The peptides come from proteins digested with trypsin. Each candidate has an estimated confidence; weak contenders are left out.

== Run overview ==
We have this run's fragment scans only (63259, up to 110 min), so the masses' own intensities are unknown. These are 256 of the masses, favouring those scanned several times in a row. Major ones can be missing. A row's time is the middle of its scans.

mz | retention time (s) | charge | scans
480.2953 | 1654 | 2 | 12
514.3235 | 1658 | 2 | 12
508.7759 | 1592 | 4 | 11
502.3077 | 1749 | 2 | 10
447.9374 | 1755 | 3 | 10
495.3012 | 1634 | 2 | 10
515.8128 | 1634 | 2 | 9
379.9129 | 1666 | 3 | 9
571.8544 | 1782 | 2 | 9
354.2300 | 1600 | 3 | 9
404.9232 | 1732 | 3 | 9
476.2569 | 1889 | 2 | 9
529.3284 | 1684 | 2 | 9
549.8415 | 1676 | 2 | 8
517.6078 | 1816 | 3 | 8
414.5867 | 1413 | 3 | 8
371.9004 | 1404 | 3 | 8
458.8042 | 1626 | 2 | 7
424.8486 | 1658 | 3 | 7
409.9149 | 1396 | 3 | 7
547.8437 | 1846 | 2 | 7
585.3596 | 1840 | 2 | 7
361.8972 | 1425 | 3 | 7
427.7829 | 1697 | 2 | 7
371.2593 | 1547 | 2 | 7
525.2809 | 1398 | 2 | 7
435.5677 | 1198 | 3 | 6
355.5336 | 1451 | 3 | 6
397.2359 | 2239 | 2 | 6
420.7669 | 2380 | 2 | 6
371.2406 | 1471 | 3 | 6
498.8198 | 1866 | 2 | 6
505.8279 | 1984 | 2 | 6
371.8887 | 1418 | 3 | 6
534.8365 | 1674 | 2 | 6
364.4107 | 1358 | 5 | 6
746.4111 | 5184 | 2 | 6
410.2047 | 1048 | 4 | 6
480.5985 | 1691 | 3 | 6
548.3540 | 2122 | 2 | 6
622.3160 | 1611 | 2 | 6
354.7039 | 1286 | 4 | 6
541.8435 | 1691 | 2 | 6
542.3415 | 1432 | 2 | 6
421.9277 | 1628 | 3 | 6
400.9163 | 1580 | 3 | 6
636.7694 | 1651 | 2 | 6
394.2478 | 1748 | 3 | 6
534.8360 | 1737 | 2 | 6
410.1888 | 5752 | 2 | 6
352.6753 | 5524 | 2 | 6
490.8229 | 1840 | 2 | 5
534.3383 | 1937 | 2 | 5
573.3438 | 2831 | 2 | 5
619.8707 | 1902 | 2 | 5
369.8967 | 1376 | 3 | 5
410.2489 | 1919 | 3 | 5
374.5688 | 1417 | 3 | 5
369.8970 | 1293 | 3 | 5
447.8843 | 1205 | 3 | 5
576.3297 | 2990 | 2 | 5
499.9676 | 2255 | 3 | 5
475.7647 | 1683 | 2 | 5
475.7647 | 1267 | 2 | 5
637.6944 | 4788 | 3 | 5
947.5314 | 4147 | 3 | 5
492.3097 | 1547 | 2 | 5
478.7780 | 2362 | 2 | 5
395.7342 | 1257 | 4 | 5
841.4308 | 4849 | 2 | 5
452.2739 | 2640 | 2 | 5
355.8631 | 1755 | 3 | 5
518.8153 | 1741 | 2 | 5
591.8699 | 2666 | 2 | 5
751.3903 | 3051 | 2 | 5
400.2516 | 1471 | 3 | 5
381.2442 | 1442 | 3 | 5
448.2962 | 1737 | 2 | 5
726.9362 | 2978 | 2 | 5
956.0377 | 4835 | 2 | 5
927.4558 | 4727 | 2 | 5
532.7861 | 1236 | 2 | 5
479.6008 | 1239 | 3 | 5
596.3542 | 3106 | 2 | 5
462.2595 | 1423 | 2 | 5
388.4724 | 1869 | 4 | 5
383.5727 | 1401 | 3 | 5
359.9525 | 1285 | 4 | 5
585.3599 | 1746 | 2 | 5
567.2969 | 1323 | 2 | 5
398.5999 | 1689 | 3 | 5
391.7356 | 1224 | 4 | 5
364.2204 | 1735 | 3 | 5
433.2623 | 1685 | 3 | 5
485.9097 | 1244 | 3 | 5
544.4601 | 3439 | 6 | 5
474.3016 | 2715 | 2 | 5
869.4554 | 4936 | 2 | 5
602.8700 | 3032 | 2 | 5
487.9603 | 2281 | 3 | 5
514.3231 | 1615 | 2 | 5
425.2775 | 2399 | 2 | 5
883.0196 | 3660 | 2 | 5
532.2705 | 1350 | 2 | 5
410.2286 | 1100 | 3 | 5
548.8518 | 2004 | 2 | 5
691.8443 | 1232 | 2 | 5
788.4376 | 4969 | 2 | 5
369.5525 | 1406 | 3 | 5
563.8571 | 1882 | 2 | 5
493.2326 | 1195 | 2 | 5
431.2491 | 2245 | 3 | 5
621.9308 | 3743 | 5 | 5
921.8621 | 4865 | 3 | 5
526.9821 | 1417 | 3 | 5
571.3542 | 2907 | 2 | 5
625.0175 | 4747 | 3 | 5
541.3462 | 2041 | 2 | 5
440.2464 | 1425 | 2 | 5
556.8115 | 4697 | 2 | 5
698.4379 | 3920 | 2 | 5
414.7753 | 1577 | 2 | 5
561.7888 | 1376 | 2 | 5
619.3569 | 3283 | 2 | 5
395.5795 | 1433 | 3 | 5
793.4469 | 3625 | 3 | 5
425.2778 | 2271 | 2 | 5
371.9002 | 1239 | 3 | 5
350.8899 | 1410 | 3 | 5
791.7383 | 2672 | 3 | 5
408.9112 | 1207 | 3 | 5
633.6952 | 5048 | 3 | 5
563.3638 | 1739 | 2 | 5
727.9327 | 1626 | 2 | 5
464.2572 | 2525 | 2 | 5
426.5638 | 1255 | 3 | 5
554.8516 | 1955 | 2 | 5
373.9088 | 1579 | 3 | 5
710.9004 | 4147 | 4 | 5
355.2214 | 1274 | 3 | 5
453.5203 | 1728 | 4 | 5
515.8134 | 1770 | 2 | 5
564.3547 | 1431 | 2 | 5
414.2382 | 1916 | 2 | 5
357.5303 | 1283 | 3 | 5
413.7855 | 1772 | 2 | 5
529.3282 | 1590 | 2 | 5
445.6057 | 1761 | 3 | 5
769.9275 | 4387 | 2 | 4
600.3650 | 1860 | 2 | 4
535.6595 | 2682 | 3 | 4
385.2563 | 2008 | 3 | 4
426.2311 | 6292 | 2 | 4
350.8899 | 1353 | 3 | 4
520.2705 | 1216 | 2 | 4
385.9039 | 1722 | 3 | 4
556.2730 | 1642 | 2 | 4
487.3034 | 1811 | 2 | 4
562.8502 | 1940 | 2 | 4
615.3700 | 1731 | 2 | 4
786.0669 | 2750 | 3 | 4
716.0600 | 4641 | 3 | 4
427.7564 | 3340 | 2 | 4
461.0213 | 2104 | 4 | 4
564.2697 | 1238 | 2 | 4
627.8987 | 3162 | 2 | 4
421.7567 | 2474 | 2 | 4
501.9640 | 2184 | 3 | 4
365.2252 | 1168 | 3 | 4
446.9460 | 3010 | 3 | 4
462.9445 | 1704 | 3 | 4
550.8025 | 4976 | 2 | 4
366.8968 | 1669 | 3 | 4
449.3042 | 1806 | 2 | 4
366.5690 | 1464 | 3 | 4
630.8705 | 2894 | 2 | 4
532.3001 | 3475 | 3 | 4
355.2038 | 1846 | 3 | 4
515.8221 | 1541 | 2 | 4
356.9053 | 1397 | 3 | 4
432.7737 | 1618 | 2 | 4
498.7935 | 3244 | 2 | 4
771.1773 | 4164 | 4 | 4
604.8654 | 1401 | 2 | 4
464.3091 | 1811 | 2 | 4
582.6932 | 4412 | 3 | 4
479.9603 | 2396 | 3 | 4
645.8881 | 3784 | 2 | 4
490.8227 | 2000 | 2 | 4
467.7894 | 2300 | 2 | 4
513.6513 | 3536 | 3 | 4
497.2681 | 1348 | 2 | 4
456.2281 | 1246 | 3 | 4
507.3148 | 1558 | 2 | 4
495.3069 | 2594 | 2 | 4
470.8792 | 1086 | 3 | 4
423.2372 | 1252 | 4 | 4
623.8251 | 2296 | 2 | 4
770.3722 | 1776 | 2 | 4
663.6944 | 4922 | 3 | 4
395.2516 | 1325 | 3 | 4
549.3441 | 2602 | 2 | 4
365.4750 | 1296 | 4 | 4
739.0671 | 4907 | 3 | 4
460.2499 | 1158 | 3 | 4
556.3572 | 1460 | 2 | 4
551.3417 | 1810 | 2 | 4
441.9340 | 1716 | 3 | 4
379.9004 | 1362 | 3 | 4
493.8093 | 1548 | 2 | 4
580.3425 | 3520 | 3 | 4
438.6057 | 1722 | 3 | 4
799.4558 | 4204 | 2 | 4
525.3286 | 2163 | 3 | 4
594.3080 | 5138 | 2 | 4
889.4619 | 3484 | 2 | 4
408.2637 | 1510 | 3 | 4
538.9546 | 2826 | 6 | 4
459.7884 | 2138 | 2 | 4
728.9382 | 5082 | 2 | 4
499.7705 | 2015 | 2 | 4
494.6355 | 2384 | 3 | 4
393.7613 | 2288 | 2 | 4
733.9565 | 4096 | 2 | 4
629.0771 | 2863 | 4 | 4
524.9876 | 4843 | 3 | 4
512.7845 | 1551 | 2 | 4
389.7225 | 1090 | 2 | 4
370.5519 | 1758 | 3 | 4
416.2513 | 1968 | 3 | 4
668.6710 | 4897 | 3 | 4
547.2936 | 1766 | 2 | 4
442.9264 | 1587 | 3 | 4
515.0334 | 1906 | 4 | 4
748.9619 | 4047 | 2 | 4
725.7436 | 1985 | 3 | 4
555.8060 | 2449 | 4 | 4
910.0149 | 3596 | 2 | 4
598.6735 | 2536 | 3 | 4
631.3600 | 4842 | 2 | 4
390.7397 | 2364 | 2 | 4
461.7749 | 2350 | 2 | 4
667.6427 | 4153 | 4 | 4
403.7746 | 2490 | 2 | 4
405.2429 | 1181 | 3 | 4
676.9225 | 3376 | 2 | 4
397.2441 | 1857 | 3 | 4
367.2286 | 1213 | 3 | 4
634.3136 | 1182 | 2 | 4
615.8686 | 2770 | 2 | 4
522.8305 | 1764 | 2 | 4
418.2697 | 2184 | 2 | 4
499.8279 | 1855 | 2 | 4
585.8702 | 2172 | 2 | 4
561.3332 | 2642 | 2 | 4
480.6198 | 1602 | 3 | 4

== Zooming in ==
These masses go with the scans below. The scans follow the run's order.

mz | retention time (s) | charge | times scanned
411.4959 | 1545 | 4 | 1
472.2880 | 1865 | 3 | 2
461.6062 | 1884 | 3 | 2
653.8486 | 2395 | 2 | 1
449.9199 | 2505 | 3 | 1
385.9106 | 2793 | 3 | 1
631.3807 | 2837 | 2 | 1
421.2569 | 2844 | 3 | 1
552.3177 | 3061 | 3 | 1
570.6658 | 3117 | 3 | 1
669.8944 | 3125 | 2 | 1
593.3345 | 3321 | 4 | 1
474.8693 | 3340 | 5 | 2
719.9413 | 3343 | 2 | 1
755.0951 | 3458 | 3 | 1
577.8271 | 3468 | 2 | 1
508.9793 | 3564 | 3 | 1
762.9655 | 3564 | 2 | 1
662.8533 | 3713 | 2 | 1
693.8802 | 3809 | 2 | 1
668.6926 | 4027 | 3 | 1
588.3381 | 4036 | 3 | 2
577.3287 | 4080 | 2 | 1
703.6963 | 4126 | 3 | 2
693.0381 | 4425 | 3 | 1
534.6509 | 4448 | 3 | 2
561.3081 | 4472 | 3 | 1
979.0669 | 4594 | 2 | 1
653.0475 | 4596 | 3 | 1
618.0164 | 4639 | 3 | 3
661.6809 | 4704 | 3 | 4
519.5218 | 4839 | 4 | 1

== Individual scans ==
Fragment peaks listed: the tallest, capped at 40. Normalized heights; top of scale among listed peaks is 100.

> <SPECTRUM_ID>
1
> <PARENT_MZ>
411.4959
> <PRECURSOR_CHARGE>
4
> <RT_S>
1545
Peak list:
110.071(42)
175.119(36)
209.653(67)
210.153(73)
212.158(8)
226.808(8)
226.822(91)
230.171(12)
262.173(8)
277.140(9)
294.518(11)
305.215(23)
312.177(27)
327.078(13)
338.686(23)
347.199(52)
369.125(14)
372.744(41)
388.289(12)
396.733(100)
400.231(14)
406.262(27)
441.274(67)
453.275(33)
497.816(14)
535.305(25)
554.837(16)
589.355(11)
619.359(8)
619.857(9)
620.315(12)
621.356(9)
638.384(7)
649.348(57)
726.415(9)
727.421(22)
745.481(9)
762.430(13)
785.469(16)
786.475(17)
Marked peaks:
| m/z | ion |
|---|---|
| 175.119 | y1+ +R |
| 312.177 | y2+ +H |
| 372.744 | y3++ +K(tmtpro) |
| 441.274 | y4++ +H |
| 294.518 | y4+++ |
| 497.816 | y5++ +I |
| 554.837 | y6++ +N |
| 619.359 | y7++ +E |
| 406.262 | b1+ +(tmtpro)-T |
| 535.305 | b2+ +E |
| 649.348 | b3+ +N |
| 762.430 | b4+ +I |
| 726.415 | b7-NH3++ |
| 621.356 | a3+ |
| 110.071 | immonium H |
| 305.215 | intact tag |
| 619.857 | y7++ iso1 |
Ranking:
  (tmtpro)-TENIHK(tmtpro)HR [99%]

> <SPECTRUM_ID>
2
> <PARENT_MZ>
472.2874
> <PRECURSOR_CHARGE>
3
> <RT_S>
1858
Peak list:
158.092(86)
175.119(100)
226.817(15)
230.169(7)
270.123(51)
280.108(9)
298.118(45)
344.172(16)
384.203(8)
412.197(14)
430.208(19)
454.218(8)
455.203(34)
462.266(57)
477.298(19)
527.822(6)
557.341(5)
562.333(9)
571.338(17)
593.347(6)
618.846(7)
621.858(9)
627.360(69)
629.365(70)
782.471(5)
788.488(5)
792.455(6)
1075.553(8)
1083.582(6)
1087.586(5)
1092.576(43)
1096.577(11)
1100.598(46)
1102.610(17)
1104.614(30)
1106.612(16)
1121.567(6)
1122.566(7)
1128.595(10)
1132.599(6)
Marked peaks:
| m/z | ion |
|---|---|
| 175.119 | y1+ +R |
| 462.266 | y4+ +TSV |
| 477.298 | b3++ +(tmtpro)-K(tmtpro)TD |
| 527.822 | b4++ +T |
| 571.338 | b5++ +S |
| 158.092 | y1-NH3+ |
| 562.333 | b5-H2O++ |
Ranking:
  (tmtpro)-K(tmtpro)TDTSVR [98%]

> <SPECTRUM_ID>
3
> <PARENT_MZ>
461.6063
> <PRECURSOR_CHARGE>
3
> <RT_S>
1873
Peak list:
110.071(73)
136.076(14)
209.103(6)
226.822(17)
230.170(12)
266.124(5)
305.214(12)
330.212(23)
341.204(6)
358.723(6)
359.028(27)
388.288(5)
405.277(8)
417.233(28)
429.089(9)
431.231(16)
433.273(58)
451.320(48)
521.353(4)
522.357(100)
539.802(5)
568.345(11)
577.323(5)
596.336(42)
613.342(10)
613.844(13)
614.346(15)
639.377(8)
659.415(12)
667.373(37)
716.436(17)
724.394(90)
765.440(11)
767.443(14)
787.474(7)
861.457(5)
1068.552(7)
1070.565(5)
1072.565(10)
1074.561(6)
Marked peaks:
| m/z | ion |
|---|---|
| 451.320 | y1+ +K(tmtpro) |
| 522.357 | y2+ +A |
| 659.415 | y3+ +H |
| 330.212 | y3++ |
| 716.436 | y4+ +G |
| 358.723 | y4++ |
| 787.474 | y5+ +A |
| 433.273 | b1+ +(tmtpro)-Q |
| 596.336 | b2+ +Y |
| 667.373 | b3+ +A |
| 724.394 | b4+ +G |
| 861.457 | b5+ +H |
| 431.231 | b5++ |
| 405.277 | a1+ |
| 568.345 | a2+ |
| 639.377 | a3+ |
| 209.103 | internal-HA |
| 266.124 | internal-AGH |
| 110.071 | immonium H |
| 136.076 | immonium Y |
| 305.214 | intact tag |
Ranking:
  (tmtpro)-QYAGHAK(tmtpro) [99%]

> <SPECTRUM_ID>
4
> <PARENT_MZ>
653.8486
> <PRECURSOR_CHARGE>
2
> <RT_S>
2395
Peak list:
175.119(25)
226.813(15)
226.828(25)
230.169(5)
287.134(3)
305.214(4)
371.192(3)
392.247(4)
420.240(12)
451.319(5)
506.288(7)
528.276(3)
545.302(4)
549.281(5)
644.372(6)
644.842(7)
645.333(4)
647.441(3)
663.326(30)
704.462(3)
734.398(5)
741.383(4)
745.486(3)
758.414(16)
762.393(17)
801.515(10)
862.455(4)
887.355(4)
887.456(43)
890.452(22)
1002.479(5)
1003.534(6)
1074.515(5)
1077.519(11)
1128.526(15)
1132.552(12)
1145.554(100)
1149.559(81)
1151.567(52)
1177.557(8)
Marked peaks:
| m/z | ion |
|---|---|
| 175.119 | y1+ +R |
| 545.302 | y4+ +QLE |
| 644.372 | y5+ +V |
| 758.414 | y6+ +N |
| 887.456 | y7+ +E |
| 420.240 | b1+ +(tmtpro)-D |
| 549.281 | b2+ +E |
| 663.326 | b3+ +N |
| 762.393 | b4+ +V |
| 890.452 | b5+ +Q |
| 1003.534 | b6+ +L |
| 287.134 | y2-NH3+ |
| 528.276 | y4-NH3+ |
| 741.383 | y6-NH3+ |
| 392.247 | a1+ |
| 734.398 | a4+ |
| 862.455 | a5+ |
| 644.842 | precursor-H2O++ |
| 645.333 | precursor-NH3++ |
| 371.192 | internal-QLE |
| 305.214 | intact tag |
Ranking:
  (tmtpro)-DENVQLER [99%]

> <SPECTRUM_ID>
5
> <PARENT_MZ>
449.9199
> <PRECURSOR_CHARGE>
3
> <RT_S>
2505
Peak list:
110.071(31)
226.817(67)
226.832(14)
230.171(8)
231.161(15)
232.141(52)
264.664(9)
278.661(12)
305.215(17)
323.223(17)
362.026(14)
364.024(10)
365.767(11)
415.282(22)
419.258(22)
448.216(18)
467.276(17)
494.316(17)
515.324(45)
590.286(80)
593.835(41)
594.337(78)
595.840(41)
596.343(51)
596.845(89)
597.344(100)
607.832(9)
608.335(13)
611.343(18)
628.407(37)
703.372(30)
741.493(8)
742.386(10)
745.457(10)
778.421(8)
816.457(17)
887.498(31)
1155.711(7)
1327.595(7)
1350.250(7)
Marked peaks: no assignments
Ranking: none found
Seems to contain ions of: (tmtpro)-RALIAASEGR (3+, m/z 449.94): y2+ 232.141, y4+ 448.216, y6+ 590.286, y7+ 703.372, y8+ 816.457, y9+ 887.498

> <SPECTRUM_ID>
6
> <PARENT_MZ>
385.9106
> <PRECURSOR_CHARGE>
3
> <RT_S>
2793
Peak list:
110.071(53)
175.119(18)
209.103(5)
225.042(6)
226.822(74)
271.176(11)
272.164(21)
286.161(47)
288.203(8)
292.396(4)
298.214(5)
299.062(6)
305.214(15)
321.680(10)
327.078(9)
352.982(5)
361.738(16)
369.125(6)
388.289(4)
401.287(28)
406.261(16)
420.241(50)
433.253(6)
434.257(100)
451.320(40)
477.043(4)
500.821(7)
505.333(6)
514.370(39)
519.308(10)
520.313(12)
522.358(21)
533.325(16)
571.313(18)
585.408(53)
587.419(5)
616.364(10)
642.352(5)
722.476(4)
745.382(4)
Marked peaks:
| m/z | ion |
|---|---|
| 175.119 | y1+ +R |
| 288.203 | y2+ +L |
| 401.287 | y3+ +L |
| 514.370 | y4+ +I |
| 585.408 | y5+ +A |
| 361.738 | y6++ +H |
| 434.257 | b1+ +(tmtpro)-E |
| 571.313 | b2+ +H |
| 286.161 | b2++ |
| 642.352 | b3+ +A |
| 321.680 | b3++ |
| 271.176 | y2-NH3+ |
| 406.261 | a1+ |
| 209.103 | internal-HA |
| 298.214 | internal-AIL |
| 110.071 | immonium H |
| 305.214 | intact tag |
Ranking:
  (tmtpro)-EHAILLR [99%]

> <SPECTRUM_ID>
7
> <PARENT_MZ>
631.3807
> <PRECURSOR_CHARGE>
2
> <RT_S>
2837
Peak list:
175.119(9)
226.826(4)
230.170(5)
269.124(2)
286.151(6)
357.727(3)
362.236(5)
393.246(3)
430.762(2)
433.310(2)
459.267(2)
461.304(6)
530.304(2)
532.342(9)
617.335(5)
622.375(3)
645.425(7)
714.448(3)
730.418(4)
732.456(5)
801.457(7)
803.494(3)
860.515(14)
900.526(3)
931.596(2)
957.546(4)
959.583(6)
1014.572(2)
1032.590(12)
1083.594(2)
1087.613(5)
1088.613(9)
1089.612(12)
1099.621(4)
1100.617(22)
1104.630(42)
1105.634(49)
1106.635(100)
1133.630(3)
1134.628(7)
Marked peaks:
| m/z | ion |
|---|---|
| 175.119 | y1+ +R |
| 459.267 | y4+ +GVQ |
| 530.304 | y5+ +A |
| 617.335 | y6+ +S |
| 730.418 | y7+ +L |
| 801.457 | y8+ +A |
| 900.526 | y9+ +V |
| 362.236 | b1+ +(tmtpro)-G |
| 461.304 | b2+ +V |
| 532.342 | b3+ +A |
| 645.425 | b4+ +L |
| 732.456 | b5+ +S |
| 803.494 | b6+ +A |
| 860.515 | b7+ +G |
| 959.583 | b8+ +V |
| 286.151 | y2-NH3+ |
| 714.448 | b5-H2O+ |
| 433.310 | a2+ |
| 622.375 | precursor-H2O++ |
Ranking:
  (tmtpro)-GVALSAGVQR [99%]

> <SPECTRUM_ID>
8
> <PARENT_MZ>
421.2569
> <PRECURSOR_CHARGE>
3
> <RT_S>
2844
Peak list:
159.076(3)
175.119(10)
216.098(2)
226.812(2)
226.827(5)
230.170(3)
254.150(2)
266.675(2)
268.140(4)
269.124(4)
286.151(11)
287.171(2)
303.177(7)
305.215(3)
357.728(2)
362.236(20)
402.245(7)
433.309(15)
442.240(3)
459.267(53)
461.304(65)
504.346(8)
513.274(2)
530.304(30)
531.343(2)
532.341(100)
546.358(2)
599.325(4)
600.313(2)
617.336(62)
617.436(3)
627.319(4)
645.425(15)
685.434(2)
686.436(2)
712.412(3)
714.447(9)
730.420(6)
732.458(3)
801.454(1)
The same neutral mass as scan 7, at another charge and at about the same time. The peaks in common include that scan's b4+, b5+, y1+, y4+, y5+, y6+, y7+ and y8+.
Marked peaks:
| m/z | ion |
|---|---|
| 175.119 | y1+ +R |
| 303.177 | y2+ +Q |
| 402.245 | y3+ +V |
| 459.267 | y4+ +G |
| 530.304 | y5+ +A |
| 617.336 | y6+ +S |
| 730.420 | y7+ +L |
| 801.454 | y8+ +A |
| 362.236 | b1+ +(tmtpro)-G |
| 461.304 | b2+ +V |
| 532.341 | b3+ +A |
| 645.425 | b4+ +L |
| 732.458 | b5+ +S |
| 286.151 | y2-NH3+ |
| 442.240 | y4-NH3+ |
| 513.274 | y5-NH3+ |
| 599.325 | y6-H2O+ |
| 600.313 | y6-NH3+ |
| 712.412 | y7-H2O+ |
| 714.447 | b5-H2O+ |
| 433.309 | a2+ |
| 504.346 | a3+ |
| 159.076 | internal-SA |
| 216.098 | internal-SAG |
| 305.215 | intact tag |
Ranking:
  (tmtpro)-GVALSAGVQR [99%]

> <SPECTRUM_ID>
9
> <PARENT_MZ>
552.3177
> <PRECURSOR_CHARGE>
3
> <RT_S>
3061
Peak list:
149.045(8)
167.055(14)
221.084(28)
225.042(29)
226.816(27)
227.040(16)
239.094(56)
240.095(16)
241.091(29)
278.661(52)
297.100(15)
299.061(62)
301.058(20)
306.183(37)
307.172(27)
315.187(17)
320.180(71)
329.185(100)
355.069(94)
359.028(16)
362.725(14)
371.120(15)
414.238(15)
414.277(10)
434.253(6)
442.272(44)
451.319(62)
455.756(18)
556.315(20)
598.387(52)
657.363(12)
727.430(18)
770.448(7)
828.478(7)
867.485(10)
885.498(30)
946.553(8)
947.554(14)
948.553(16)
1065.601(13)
Marked peaks:
| m/z | ion |
|---|---|
| 451.319 | y1+ +K(tmtpro) |
| 598.387 | y2+ +F |
| 727.430 | y3+ +E |
| 828.478 | y4+ +T |
| 885.498 | y5+ +G |
| 442.272 | b1+ +(tmtpro)-H |
| 556.315 | b2+ +N |
| 278.661 | b2++ |
| 657.363 | b3+ +T |
| 329.185 | b3++ |
| 770.448 | b4+ +L |
| 414.238 | b5++ +G |
| 867.485 | y5-H2O+ |
| 434.253 | y5-H2O++ |
| 320.180 | b3-H2O++ |
| 455.756 | b6-H2O++ |
| 414.277 | a1+ |
Ranking:
  (tmtpro)-HNTLGTEFK(tmtpro) [99%]

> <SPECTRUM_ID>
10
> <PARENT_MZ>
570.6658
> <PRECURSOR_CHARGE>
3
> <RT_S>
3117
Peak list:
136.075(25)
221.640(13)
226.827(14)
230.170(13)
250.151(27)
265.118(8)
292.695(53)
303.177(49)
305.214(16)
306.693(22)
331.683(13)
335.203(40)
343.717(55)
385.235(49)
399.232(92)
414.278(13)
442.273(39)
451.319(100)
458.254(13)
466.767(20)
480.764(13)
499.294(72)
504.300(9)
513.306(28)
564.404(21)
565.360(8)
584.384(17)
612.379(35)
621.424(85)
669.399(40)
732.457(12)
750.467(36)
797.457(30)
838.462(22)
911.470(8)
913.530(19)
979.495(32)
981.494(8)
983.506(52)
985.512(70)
Marked peaks:
| m/z | ion |
|---|---|
| 451.319 | y1+ +K(tmtpro) |
| 564.404 | y2+ +L |
| 621.424 | y3+ +G |
| 750.467 | y4+ +E |
| 913.530 | y5+ +Y |
| 442.273 | b1+ +(tmtpro)-H |
| 221.640 | b1++ |
| 499.294 | b2+ +G |
| 250.151 | b2++ |
| 612.379 | b3+ +I |
| 306.693 | b3++ |
| 669.399 | b4+ +G |
| 335.203 | b4++ |
| 797.457 | b5+ +Q |
| 399.232 | b5++ |
| 480.764 | b6++ +Y |
| 732.457 | y4-H2O+ |
| 414.278 | a1+ |
| 584.384 | a3+ |
| 136.075 | immonium Y |
| 305.214 | intact tag |
Ranking:
  (tmtpro)-HGIGQYEGLK(tmtpro) [99%]

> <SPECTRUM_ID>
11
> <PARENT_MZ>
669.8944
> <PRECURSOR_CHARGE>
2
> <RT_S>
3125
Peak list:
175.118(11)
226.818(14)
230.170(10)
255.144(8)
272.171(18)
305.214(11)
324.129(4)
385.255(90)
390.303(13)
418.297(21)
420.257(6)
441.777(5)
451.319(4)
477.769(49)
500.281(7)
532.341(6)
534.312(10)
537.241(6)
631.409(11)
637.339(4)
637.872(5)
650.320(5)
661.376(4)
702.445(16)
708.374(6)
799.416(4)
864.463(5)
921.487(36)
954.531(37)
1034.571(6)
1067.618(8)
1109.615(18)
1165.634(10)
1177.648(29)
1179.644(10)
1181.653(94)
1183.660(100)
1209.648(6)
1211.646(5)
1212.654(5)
Marked peaks:
| m/z | ion |
|---|---|
| 175.118 | y1+ +R |
| 272.171 | y2+ +P |
| 385.255 | y3+ +L |
| 500.281 | y4+ +D |
| 637.339 | y5+ +H |
| 708.374 | y6+ +A |
| 864.463 | y8+ +GV |
| 921.487 | y9+ +G |
| 418.297 | b1+ +(tmtpro)-I |
| 532.341 | b3+ +GG |
| 631.409 | b4+ +V |
| 702.445 | b5+ +A |
| 420.257 | b6++ +H |
| 954.531 | b7+ +D |
| 477.769 | b7++ |
| 1067.618 | b8+ +L |
| 534.312 | b8++ |
| 255.144 | y2-NH3+ |
| 390.303 | a1+ |
| 661.376 | precursor-NH3++ |
| 324.129 | internal-AHD |
| 305.214 | intact tag |
Ranking:
  (tmtpro)-IGGVAHDLPR [99%]

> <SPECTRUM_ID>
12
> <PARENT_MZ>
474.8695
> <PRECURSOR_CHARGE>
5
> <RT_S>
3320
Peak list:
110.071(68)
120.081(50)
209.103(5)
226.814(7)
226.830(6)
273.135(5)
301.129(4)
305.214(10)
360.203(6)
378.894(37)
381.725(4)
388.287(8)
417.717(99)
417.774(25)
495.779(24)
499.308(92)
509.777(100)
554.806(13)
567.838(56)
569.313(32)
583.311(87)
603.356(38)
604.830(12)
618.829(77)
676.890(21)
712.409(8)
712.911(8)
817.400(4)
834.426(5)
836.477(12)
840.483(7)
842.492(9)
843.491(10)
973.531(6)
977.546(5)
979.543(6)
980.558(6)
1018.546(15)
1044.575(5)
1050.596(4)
Marked peaks:
| m/z | ion |
|---|---|
| 417.774 | y4++ |
| 499.308 | y5++ +Y |
| 567.838 | y6++ +H |
| 378.894 | y6+++ |
| 603.356 | y7++ +A |
| 676.890 | y8++ +F |
| 712.409 | y9++ +A |
| 360.203 | b3++ +(tmtpro)-REE |
| 834.426 | b4+ +D |
| 417.717 | b4++ |
| 1018.546 | b6+ +LA |
| 509.777 | b6++ |
| 583.311 | b7++ +F |
| 618.829 | b8++ +A |
| 817.400 | b4-NH3+ |
| 209.103 | internal-AH |
| 273.135 | internal-HY-CO |
| 301.129 | internal-HY |
| 110.071 | immonium H |
| 120.081 | immonium F |
| 305.214 | intact tag |
| 712.911 | y9++ iso1 |
Ranking:
  (tmtpro)-REEDLAFAHYNLK(tmtpro)R [99%]

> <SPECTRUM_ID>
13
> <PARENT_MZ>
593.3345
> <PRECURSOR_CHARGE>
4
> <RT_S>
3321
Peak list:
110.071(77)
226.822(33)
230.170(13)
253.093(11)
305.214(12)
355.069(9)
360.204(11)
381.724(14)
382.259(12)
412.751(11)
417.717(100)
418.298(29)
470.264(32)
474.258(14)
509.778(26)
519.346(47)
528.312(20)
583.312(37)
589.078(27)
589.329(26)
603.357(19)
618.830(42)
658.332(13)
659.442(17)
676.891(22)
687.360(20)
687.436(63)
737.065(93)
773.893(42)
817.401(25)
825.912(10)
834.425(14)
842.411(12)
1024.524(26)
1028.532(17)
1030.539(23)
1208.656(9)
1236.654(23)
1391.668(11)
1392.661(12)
Same neutral mass as scan 12, in a different charge state and at about the same time. Recurring here: scan 12's b3++, b4+, b4++, b6++, b7++, b8++, y7++ and y8++.
Marked peaks:
| m/z | ion |
|---|---|
| 603.357 | y7++ |
| 676.891 | y8++ +F |
| 360.204 | b3++ +(tmtpro)-REE |
| 834.425 | b4+ +D |
| 417.717 | b4++ |
| 474.258 | b5++ +L |
| 509.778 | b6++ +A |
| 583.312 | b7++ +F |
| 1236.654 | b8+ +A |
| 618.830 | b8++ |
| 687.360 | b9++ +H |
| 825.912 | b11++ +YN |
| 817.401 | b4-NH3+ |
| 1208.656 | a8+ |
| 589.078 | precursor-NH3++++ |
| 110.071 | immonium H |
| 305.214 | intact tag |
| 589.329 | precursor-NH3++++ iso1 |
Ranking:
  (tmtpro)-REEDLAFAHYNLK(tmtpro)R [99%]

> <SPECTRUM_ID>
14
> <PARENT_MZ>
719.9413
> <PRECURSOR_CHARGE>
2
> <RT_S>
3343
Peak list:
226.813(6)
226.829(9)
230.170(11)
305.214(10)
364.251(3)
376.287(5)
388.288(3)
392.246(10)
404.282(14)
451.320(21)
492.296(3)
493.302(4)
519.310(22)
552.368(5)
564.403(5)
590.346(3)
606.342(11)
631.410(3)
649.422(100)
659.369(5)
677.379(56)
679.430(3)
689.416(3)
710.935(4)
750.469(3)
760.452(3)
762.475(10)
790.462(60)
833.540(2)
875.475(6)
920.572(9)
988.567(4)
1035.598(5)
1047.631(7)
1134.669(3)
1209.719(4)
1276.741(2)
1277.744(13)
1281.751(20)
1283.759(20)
Marked peaks:
| m/z | ion |
|---|---|
| 451.320 | y1+ +K(tmtpro) |
| 564.403 | y2+ +I |
| 679.430 | y3+ +D |
| 750.469 | y4+ +A |
| 1047.631 | y7+ +PTV |
| 392.246 | b1+ +(tmtpro)-S |
| 590.346 | b3+ +PT |
| 689.416 | b4+ +V |
| 760.452 | b5+ +A |
| 875.475 | b6+ +D |
| 988.567 | b7+ +I |
| 364.251 | a1+ |
| 710.935 | precursor-H2O++ |
| 305.214 | intact tag |
Ranking:
  (tmtpro)-SPTVADIK(tmtpro) [99%]

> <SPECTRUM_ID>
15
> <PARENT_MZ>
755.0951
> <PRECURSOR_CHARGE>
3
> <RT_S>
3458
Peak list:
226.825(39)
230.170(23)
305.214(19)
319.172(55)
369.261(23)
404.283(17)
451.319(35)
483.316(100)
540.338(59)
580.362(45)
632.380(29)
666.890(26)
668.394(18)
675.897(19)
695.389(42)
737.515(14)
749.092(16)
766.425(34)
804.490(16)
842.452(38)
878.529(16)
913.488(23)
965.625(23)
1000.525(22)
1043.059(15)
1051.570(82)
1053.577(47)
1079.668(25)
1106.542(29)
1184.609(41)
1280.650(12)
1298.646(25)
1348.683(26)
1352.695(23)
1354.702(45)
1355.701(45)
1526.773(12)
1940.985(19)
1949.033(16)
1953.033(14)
Marked peaks:
| m/z | ion |
|---|---|
| 451.319 | y1+ +K(tmtpro) |
| 580.362 | y2+ +E |
| 695.389 | y3+ +D |
| 766.425 | y4+ +A |
| 913.488 | y5+ +F |
| 1000.525 | y6+ +S |
| 1184.609 | y8+ +PS |
| 1298.646 | y9+ +N |
| 1526.773 | y11+ +ID |
| 737.515 | b1+ +(tmtpro)-K(tmtpro) |
| 369.261 | b1++ |
| 965.625 | b3+ +ID |
| 483.316 | b3++ |
| 1079.668 | b4+ +N |
| 540.338 | b4++ |
| 632.380 | b6++ +PS |
| 675.897 | b7++ +S |
| 1280.650 | y9-H2O+ |
| 666.890 | b7-H2O++ |
| 749.092 | precursor-H2O+++ |
| 305.214 | intact tag |
Ranking:
  (tmtpro)-K(tmtpro)IDNPSSFADEK(tmtpro) [99%]

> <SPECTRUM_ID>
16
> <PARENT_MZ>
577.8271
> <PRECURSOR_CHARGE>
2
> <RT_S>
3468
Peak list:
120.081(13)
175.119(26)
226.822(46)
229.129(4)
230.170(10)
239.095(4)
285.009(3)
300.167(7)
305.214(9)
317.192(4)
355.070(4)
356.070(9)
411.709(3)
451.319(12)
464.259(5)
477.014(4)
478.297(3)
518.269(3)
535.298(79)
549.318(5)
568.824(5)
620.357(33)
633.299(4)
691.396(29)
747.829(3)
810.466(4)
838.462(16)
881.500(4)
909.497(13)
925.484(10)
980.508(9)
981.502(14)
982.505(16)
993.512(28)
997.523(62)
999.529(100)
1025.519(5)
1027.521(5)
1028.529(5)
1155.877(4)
Marked peaks:
| m/z | ion |
|---|---|
| 175.119 | y1+ +R |
| 317.192 | y3+ +AA |
| 464.259 | y4+ +F |
| 535.298 | y5+ +A |
| 620.357 | b3+ +(tmtpro)-SLD |
| 691.396 | b4+ +A |
| 838.462 | b5+ +F |
| 909.497 | b6+ +A |
| 229.129 | y2-NH3+ |
| 300.167 | y3-NH3+ |
| 518.269 | y5-NH3+ |
| 633.299 | y6-NH3+ |
| 810.466 | a5+ |
| 881.500 | a6+ |
| 568.824 | precursor-H2O++ |
| 120.081 | immonium F |
| 305.214 | intact tag |
Ranking:
  (tmtpro)-SLDAFAAR [99%]

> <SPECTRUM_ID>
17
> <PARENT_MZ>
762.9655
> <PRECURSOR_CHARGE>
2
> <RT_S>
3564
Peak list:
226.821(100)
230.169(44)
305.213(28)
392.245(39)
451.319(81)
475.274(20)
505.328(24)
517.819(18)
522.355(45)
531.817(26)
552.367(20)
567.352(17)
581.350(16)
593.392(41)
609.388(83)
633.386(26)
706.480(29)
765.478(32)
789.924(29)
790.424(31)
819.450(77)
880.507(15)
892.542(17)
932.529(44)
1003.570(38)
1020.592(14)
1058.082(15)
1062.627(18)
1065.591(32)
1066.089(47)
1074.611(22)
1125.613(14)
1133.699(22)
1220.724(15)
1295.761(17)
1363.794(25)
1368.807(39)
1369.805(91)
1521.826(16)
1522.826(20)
Marked peaks:
| m/z | ion |
|---|---|
| 451.319 | y1+ +K(tmtpro) |
| 522.355 | y2+ +A |
| 593.392 | y3+ +A |
| 706.480 | y4+ +I |
| 892.542 | y6+ +AD |
| 1020.592 | y7+ +Q |
| 567.352 | y8++ +I |
| 392.245 | b1+ +(tmtpro)-S |
| 505.328 | b2+ +I |
| 633.386 | b3+ +Q |
| 819.450 | b5+ +AD |
| 932.529 | b6+ +I |
| 1003.570 | b7+ +A |
| 1074.611 | b8+ +A |
| 305.213 | intact tag |
Ranking:
  (tmtpro)-SIQADIAAK(tmtpro) [99%]

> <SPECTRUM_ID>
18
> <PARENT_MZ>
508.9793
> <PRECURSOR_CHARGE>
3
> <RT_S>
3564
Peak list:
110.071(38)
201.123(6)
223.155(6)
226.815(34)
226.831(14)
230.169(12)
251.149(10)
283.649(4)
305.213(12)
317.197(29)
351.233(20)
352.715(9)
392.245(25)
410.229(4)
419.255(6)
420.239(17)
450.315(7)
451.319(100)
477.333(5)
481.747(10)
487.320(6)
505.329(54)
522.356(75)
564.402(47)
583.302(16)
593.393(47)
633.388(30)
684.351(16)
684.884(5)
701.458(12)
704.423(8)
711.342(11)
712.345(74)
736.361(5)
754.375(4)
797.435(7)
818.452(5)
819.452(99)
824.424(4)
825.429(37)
The same neutral mass as scan 17, at another charge and at about the same time. The peaks in common include that scan's b1+, b2+, b3+, b5+, y1+, y2+ and y3+.
Marked peaks:
| m/z | ion |
|---|---|
| 451.319 | y1+ +K(tmtpro) |
| 522.356 | y2+ +A |
| 593.393 | y3+ +A |
| 392.245 | b1+ +(tmtpro)-S |
| 505.329 | b2+ +I |
| 633.388 | b3+ +Q |
| 704.423 | b4+ +A |
| 819.452 | b5+ +D |
| 487.320 | b2-H2O+ |
| 477.333 | a2+ |
| 305.213 | intact tag |
Ranking:
  (tmtpro)-SIQADIAAK(tmtpro) [99%]

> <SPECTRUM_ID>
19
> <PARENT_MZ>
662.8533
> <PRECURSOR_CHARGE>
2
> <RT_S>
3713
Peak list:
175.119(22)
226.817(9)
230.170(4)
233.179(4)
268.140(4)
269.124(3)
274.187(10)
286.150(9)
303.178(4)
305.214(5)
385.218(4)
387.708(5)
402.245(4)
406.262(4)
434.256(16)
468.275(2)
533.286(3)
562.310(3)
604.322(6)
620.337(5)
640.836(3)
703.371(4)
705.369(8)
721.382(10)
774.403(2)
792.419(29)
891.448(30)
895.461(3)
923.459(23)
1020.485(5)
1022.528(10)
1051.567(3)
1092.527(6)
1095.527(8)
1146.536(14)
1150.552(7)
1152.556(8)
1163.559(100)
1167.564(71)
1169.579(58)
Marked peaks:
| m/z | ion |
|---|---|
| 175.119 | y1+ +R |
| 303.178 | y2+ +Q |
| 402.245 | y3+ +V |
| 533.286 | y4+ +M |
| 604.322 | y5+ +A |
| 705.369 | y6+ +T |
| 891.448 | y7+ +W |
| 434.256 | b1+ +(tmtpro)-E |
| 620.337 | b2+ +W |
| 721.382 | b3+ +T |
| 792.419 | b4+ +A |
| 923.459 | b5+ +M |
| 1022.528 | b6+ +V |
| 286.150 | y2-NH3+ |
| 385.218 | y3-NH3+ |
| 703.371 | b3-H2O+ |
| 774.403 | b4-H2O+ |
| 406.262 | a1+ |
| 895.461 | a5+ |
| 305.214 | intact tag |
Ranking:
  (tmtpro)-EWTAMVQR [99%]

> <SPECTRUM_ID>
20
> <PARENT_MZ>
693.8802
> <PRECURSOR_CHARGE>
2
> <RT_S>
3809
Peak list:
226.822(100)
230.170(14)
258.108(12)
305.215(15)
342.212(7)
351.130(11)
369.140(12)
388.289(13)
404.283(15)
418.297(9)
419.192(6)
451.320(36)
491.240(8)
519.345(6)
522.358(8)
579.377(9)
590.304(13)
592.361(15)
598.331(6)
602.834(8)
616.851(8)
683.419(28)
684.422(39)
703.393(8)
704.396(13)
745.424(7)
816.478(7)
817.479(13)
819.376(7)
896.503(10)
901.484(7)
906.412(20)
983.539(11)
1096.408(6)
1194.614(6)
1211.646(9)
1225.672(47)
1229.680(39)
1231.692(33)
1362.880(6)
Marked peaks: no assignments
Ranking: no peptide assigned

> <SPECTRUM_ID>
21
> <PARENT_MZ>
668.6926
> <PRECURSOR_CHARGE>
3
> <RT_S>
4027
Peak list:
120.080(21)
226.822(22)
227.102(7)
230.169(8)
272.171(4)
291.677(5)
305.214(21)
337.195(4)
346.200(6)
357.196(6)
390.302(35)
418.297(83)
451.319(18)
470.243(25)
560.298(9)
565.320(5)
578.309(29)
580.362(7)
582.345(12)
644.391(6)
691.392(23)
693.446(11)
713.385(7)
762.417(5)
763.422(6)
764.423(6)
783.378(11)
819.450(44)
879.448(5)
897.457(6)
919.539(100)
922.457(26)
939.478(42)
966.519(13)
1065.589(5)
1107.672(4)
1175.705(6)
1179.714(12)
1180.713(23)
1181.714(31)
Marked peaks:
| m/z | ion |
|---|---|
| 272.171 | y2+ +PR |
| 582.345 | y5+ +PGR |
| 291.677 | y5++ |
| 713.385 | y6+ +M |
| 357.196 | y6++ |
| 939.478 | y8+ +PE |
| 470.243 | y8++ |
| 578.309 | b3+ +(tmtpro)-EGS |
| 691.392 | b4+ +L |
| 819.450 | b5+ +Q |
| 966.519 | b6+ +F |
| 1065.589 | b7+ +V |
| 565.320 | y5-NH3+ |
| 922.457 | y8-NH3+ |
| 560.298 | b3-H2O+ |
| 120.080 | immonium F |
| 305.214 | intact tag |
Ranking:
  (tmtpro)-EGSLQFVPEMPGRPR [99%]

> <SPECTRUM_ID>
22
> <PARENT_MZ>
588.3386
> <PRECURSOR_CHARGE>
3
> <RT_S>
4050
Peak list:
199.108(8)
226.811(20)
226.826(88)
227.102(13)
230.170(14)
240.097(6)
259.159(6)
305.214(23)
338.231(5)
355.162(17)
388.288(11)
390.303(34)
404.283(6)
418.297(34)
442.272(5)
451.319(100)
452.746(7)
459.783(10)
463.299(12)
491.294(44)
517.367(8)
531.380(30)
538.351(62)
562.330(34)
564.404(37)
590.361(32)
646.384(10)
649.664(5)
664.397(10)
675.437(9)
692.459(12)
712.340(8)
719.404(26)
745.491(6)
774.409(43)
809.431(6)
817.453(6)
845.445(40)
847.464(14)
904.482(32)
Marked peaks:
| m/z | ion |
|---|---|
| 451.319 | y1+ +K(tmtpro) |
| 564.404 | y2+ +L |
| 692.459 | y3+ +Q |
| 459.783 | y5++ +PE |
| 491.294 | b1+ +(tmtpro)-W |
| 562.330 | b2+ +A |
| 774.409 | b4+ +PD |
| 845.445 | b5+ +A |
| 675.437 | y3-NH3+ |
| 463.299 | a1+ |
| 817.453 | a5+ |
| 355.162 | internal-PEQ |
| 305.214 | intact tag |
Ranking:
  (tmtpro)-WAPDAPEQLK(tmtpro) [99%]

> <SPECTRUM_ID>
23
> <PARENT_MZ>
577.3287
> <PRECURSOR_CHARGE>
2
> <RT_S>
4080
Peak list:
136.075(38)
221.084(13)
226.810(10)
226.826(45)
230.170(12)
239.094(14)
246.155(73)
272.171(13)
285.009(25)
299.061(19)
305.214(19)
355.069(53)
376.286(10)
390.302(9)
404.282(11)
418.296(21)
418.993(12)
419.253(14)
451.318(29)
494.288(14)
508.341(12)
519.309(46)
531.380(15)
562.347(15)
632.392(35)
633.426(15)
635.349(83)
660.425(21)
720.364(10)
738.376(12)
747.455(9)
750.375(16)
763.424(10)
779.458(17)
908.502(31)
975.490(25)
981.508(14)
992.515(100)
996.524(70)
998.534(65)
Marked peaks:
| m/z | ion |
|---|---|
| 246.155 | y2+ +AR |
| 635.349 | y5+ +LFE |
| 750.375 | y6+ +D |
| 404.282 | b1+ +(tmtpro)-V |
| 519.309 | b2+ +D |
| 632.392 | b3+ +L |
| 779.458 | b4+ +F |
| 908.502 | b5+ +E |
| 376.286 | a1+ |
| 305.214 | intact tag |
Ranking:
  (tmtpro)-VDLFEAR [99%]

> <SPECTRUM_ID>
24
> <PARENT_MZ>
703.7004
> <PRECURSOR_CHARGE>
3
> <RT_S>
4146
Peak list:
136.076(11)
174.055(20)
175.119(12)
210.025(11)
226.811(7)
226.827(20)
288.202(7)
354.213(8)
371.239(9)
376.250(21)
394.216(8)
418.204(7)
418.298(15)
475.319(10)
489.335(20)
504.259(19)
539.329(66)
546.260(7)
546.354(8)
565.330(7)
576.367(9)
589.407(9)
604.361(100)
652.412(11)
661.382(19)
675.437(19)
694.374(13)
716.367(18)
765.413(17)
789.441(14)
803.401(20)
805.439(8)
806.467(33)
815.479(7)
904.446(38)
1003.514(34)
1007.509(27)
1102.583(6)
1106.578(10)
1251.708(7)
Marked peaks:
| m/z | ion |
|---|---|
| 175.119 | y1+ +R |
| 418.204 | y4+ +AGD |
| 546.260 | y5+ +Q |
| 716.367 | y7+ +GL |
| 803.401 | y8+ +S |
| 904.446 | y9+ +T |
| 1003.514 | y10+ +V |
| 1102.583 | y11+ +V |
| 376.250 | b1+ +(tmtpro)-A |
| 489.335 | b2+ +I |
| 546.354 | b3+ +G |
| 661.382 | b4+ +D |
| 789.441 | b5+ +Q |
| 1007.509 | b6+ +W(diox) |
| 1106.578 | b7+ +V |
Ranking:
  (tmtpro)-AIGDQW(diox)VVTSGLQAGDR [90%]

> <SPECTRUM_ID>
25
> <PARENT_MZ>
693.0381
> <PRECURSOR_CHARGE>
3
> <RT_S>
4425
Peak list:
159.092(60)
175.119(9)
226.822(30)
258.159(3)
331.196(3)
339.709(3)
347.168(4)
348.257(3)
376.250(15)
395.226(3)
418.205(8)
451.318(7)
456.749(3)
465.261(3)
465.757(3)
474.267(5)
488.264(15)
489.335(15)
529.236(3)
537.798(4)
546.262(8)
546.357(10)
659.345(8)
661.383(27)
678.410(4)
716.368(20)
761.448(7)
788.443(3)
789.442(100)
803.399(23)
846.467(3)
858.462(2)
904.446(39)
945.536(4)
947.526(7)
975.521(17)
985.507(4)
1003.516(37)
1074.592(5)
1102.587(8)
Compared with scan 24, this peptide measures about 31.99 Da lighter. The peaks in common include that scan's y1+, y4+, y5+, y7+, y8+, y9+, y10+ and y11+. Moved by the same mass: that scan's b6+ to 975.521, b7+ to 1074.592.
Marked peaks:
| m/z | ion |
|---|---|
| 175.119 | y1+ +R |
| 347.168 | y3+ +GD |
| 418.205 | y4+ +A |
| 546.262 | y5+ +Q |
| 659.345 | y6+ +L |
| 716.368 | y7+ +G |
| 803.399 | y8+ +S |
| 904.446 | y9+ +T |
| 1003.516 | y10+ +V |
| 1102.587 | y11+ +V |
| 376.250 | b1+ +(tmtpro)-A |
| 489.335 | b2+ +I |
| 546.357 | b3+ +G |
| 661.383 | b4+ +D |
| 789.442 | b5+ +Q |
| 975.521 | b6+ +W |
| 1074.592 | b7+ +V |
| 529.236 | y5-NH3+ |
| 985.507 | y10-H2O+ |
| 348.257 | a1+ |
| 761.448 | a5+ |
| 947.526 | a6+ |
| 159.092 | immonium W |
Ranking:
  (tmtpro)-AIGDQWVVTSGLQAGDR [99%]

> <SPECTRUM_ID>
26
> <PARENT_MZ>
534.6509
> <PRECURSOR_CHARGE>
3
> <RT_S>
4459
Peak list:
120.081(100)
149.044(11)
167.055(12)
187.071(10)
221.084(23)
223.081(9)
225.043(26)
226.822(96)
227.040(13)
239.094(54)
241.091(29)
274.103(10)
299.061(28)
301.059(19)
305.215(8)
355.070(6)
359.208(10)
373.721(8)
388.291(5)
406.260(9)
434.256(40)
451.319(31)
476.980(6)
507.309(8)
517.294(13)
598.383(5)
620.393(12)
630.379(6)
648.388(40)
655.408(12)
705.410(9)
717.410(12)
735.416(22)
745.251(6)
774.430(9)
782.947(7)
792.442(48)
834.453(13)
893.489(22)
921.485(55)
Marked peaks:
| m/z | ion |
|---|---|
| 451.319 | y1+ +K(tmtpro) |
| 598.383 | y2+ +F |
| 655.408 | y3+ +G |
| 406.260 | b1+ +(tmtpro)-T |
| 648.388 | b3+ +LE |
| 705.410 | b4+ +G |
| 834.453 | b5+ +E |
| 630.379 | b3-H2O+ |
| 620.393 | a3+ |
| 120.081 | immonium F |
| 305.215 | intact tag |
Ranking:
  (tmtpro)-TLEGELGFK(tmtpro) [99%]

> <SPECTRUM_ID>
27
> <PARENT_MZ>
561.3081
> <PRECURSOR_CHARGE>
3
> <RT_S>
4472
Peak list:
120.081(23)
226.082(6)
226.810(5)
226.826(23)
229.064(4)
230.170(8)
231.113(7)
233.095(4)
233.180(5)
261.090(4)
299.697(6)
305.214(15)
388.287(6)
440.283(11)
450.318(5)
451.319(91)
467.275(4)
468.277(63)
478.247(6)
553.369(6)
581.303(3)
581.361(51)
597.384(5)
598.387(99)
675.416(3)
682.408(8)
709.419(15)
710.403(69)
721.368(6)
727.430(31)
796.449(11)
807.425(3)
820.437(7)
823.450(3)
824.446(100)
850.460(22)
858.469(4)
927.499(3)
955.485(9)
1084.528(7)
Marked peaks:
| m/z | ion |
|---|---|
| 451.319 | y1+ +K(tmtpro) |
| 598.387 | y2+ +F |
| 299.697 | y2++ |
| 727.430 | y3+ +E |
| 858.469 | y4+ +M |
| 468.277 | b1+ +(tmtpro)-Y |
| 581.361 | b2+ +L |
| 710.403 | b3+ +E |
| 824.446 | b4+ +N |
| 955.485 | b5+ +M |
| 1084.528 | b6+ +E |
| 709.419 | y3-H2O+ |
| 478.247 | y5-NH3++ |
| 807.425 | b4-NH3+ |
| 440.283 | a1+ |
| 553.369 | a2+ |
| 682.408 | a3+ |
| 796.449 | a4+ |
| 233.095 | internal-ME-CO |
| 261.090 | internal-ME |
| 120.081 | immonium F |
| 305.214 | intact tag |
Ranking:
  (tmtpro)-YLENMEFK(tmtpro) [99%]

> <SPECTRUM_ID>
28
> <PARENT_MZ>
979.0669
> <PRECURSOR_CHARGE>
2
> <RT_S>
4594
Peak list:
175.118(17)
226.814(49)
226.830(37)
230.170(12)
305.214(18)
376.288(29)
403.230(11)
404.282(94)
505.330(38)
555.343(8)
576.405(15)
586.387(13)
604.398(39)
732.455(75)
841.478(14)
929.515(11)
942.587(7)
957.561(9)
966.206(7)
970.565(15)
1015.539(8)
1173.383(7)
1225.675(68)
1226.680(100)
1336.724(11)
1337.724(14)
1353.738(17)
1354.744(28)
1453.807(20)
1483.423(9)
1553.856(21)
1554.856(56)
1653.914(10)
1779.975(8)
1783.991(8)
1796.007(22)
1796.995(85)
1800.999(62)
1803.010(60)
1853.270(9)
Marked peaks:
| m/z | ion |
|---|---|
| 175.118 | y1+ +R |
| 403.230 | y3+ +VE |
| 841.478 | y7+ |
| 1015.539 | y9+ +SS |
| 1225.675 | y11+ +PL |
| 1353.738 | y12+ +Q |
| 1553.856 | y14+ +TV |
| 404.282 | b1+ +(tmtpro)-V |
| 505.330 | b2+ +T |
| 604.398 | b3+ +V |
| 732.455 | b4+ +Q |
| 942.587 | b6+ +PL |
| 586.387 | b3-H2O+ |
| 376.288 | a1+ |
| 576.405 | a3+ |
| 305.214 | intact tag |
| 1226.680 | y11+ iso1 |
| 1354.744 | y12+ iso1 |
Ranking:
  (tmtpro)-VTVQPLSSPVLEVER [99%]

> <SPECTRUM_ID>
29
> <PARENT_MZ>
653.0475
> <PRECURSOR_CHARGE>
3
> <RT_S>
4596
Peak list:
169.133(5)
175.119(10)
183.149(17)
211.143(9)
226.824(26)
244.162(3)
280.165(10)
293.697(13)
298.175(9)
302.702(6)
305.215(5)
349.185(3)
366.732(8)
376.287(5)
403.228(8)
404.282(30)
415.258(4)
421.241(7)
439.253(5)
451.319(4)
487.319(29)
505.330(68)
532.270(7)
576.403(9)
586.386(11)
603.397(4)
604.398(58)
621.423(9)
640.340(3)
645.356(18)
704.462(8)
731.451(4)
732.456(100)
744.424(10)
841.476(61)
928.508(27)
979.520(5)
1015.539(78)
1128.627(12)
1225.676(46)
Same neutral mass as scan 28, in a different charge state and at about the same time. The peaks in common include that scan's b2+, b3+, b4+, y1+, y3+, y7+, y9+ and y11+.
Marked peaks:
| m/z | ion |
|---|---|
| 175.119 | y1+ +R |
| 403.228 | y3+ +VE |
| 532.270 | y4+ +E |
| 645.356 | y5+ +L |
| 744.424 | y6+ +V |
| 841.476 | y7+ +P |
| 421.241 | y7++ |
| 928.508 | y8+ +S |
| 1015.539 | y9+ +S |
| 1128.627 | y10+ +L |
| 1225.676 | y11+ +P |
| 404.282 | b1+ +(tmtpro)-V |
| 505.330 | b2+ +T |
| 604.398 | b3+ +V |
| 732.456 | b4+ +Q |
| 487.319 | b2-H2O+ |
| 586.386 | b3-H2O+ |
| 376.287 | a1+ |
| 576.403 | a3+ |
| 704.462 | a4+ |
| 183.149 | internal-PL-CO |
| 211.143 | internal-PL |
| 280.165 | internal-PLS-H2O |
| 298.175 | internal-PLS |
| 439.253 | internal-PVLE |
| 305.215 | intact tag |
Ranking:
  (tmtpro)-VTVQPLSSPVLEVER [99%]

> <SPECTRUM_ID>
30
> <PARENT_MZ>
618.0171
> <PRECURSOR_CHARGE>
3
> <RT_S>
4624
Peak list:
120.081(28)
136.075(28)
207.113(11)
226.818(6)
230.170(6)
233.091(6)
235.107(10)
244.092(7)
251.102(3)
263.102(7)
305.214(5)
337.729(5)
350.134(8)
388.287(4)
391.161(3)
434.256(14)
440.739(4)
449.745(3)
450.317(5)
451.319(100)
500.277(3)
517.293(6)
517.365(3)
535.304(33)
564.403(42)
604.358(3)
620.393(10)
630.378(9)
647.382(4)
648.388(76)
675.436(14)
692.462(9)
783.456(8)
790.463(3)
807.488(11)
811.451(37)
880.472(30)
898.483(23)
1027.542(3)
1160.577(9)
Marked peaks:
| m/z | ion |
|---|---|
| 451.319 | y1+ +K(tmtpro) |
| 564.403 | y2+ +L |
| 692.462 | y3+ +Q |
| 807.488 | y4+ +D |
| 434.256 | b1+ +(tmtpro)-E |
| 535.304 | b2+ +T |
| 648.388 | b3+ +L |
| 811.451 | b4+ +Y |
| 898.483 | b5+ +S |
| 1160.577 | b7+ +FD |
| 675.436 | y3-NH3+ |
| 790.463 | y4-NH3+ |
| 517.293 | b2-H2O+ |
| 630.378 | b3-H2O+ |
| 880.472 | b5-H2O+ |
| 1027.542 | b6-H2O+ |
| 620.393 | a3+ |
| 783.456 | a4+ |
| 207.113 | internal-SF-CO |
| 233.091 | internal-YS-H2O |
| 235.107 | internal-SF |
| 244.092 | internal-DQ |
| 251.102 | internal-YS |
| 263.102 | internal-FD |
| 350.134 | internal-SFD |
| 391.161 | internal-FDQ |
| 120.081 | immonium F |
| 136.075 | immonium Y |
| 305.214 | intact tag |
Ranking:
  (tmtpro)-ETLYSFDQLK(tmtpro) [99%]

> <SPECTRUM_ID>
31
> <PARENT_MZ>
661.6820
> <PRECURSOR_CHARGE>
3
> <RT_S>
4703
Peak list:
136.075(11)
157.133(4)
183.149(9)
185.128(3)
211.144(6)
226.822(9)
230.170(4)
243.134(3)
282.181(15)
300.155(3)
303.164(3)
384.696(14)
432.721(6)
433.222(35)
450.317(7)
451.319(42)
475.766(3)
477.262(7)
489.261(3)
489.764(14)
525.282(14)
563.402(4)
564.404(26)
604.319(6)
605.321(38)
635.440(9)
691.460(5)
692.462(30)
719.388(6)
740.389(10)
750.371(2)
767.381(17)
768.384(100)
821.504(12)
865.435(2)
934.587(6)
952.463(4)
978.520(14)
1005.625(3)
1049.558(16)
Marked peaks:
| m/z | ion |
|---|---|
| 767.381 | y7+ |
| 952.463 | y10+ +GGA |
| 719.388 | b4+ |
| 750.371 | y7-NH3+ |
Ranking:
  (tmtpro)-EVGELAQGGAFGSIMGR [60%]
Apparently also in the isolation window: (tmtpro)-GDQYPIALEGALK(tmtpro) (3+, m/z 661.72): y1+ 451.319, b2+ 477.262, y2+ 564.404, b3+ 605.321, y3+ 635.440, y4+ 692.462, b4+ 768.384, y5+ 821.504, b5+ 865.435, y6+ 934.587, b6+ 978.520, y7+ 1005.625, b7+ 1049.558

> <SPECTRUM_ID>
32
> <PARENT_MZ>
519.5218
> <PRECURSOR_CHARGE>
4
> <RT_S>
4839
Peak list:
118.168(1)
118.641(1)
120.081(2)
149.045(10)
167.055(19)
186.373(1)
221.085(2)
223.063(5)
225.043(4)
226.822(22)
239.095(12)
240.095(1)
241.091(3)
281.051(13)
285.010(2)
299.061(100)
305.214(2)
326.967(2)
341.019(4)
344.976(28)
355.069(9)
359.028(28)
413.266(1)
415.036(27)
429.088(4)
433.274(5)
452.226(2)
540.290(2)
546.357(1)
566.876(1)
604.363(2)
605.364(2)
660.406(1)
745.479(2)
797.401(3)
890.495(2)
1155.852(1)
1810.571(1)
Marked peaks: no assignments
Ranking: no reliable match

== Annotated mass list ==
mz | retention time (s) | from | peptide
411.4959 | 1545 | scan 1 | (tmtpro)-TENIHK(tmtpro)HR
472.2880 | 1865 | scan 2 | (tmtpro)-K(tmtpro)TDTSVR
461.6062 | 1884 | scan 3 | (tmtpro)-QYAGHAK(tmtpro)
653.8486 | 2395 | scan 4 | (tmtpro)-DENVQLER
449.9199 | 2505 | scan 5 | unassigned
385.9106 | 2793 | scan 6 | (tmtpro)-EHAILLR
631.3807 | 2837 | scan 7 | (tmtpro)-GVALSAGVQR
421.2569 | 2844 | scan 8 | (tmtpro)-GVALSAGVQR
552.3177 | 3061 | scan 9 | (tmtpro)-HNTLGTEFK(tmtpro)
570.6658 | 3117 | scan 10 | (tmtpro)-HGIGQYEGLK(tmtpro)
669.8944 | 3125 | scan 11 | (tmtpro)-IGGVAHDLPR
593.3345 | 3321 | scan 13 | (tmtpro)-REEDLAFAHYNLK(tmtpro)R
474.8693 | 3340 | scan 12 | (tmtpro)-REEDLAFAHYNLK(tmtpro)R
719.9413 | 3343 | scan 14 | (tmtpro)-SPTVADIK(tmtpro)
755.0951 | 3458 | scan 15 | (tmtpro)-K(tmtpro)IDNPSSFADEK(tmtpro)
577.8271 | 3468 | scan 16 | (tmtpro)-SLDAFAAR
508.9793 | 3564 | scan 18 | (tmtpro)-SIQADIAAK(tmtpro)
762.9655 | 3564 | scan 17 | (tmtpro)-SIQADIAAK(tmtpro)
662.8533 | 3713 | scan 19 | (tmtpro)-EWTAMVQR
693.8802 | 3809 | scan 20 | unassigned
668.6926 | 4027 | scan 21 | (tmtpro)-EGSLQFVPEMPGRPR
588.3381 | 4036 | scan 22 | (tmtpro)-WAPDAPEQLK(tmtpro)
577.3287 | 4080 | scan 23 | (tmtpro)-VDLFEAR
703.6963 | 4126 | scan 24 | (tmtpro)-AIGDQW(diox)VVTSGLQAGDR
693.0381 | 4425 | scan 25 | (tmtpro)-AIGDQWVVTSGLQAGDR
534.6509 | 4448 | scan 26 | (tmtpro)-TLEGELGFK(tmtpro)
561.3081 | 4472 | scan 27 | (tmtpro)-YLENMEFK(tmtpro)
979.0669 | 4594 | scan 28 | (tmtpro)-VTVQPLSSPVLEVER
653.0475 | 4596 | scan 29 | (tmtpro)-VTVQPLSSPVLEVER
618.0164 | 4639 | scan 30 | (tmtpro)-ETLYSFDQLK(tmtpro)
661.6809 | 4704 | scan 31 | (tmtpro)-EVGELAQGGAFGSIMGR (uncertain)
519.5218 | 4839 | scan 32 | unassigned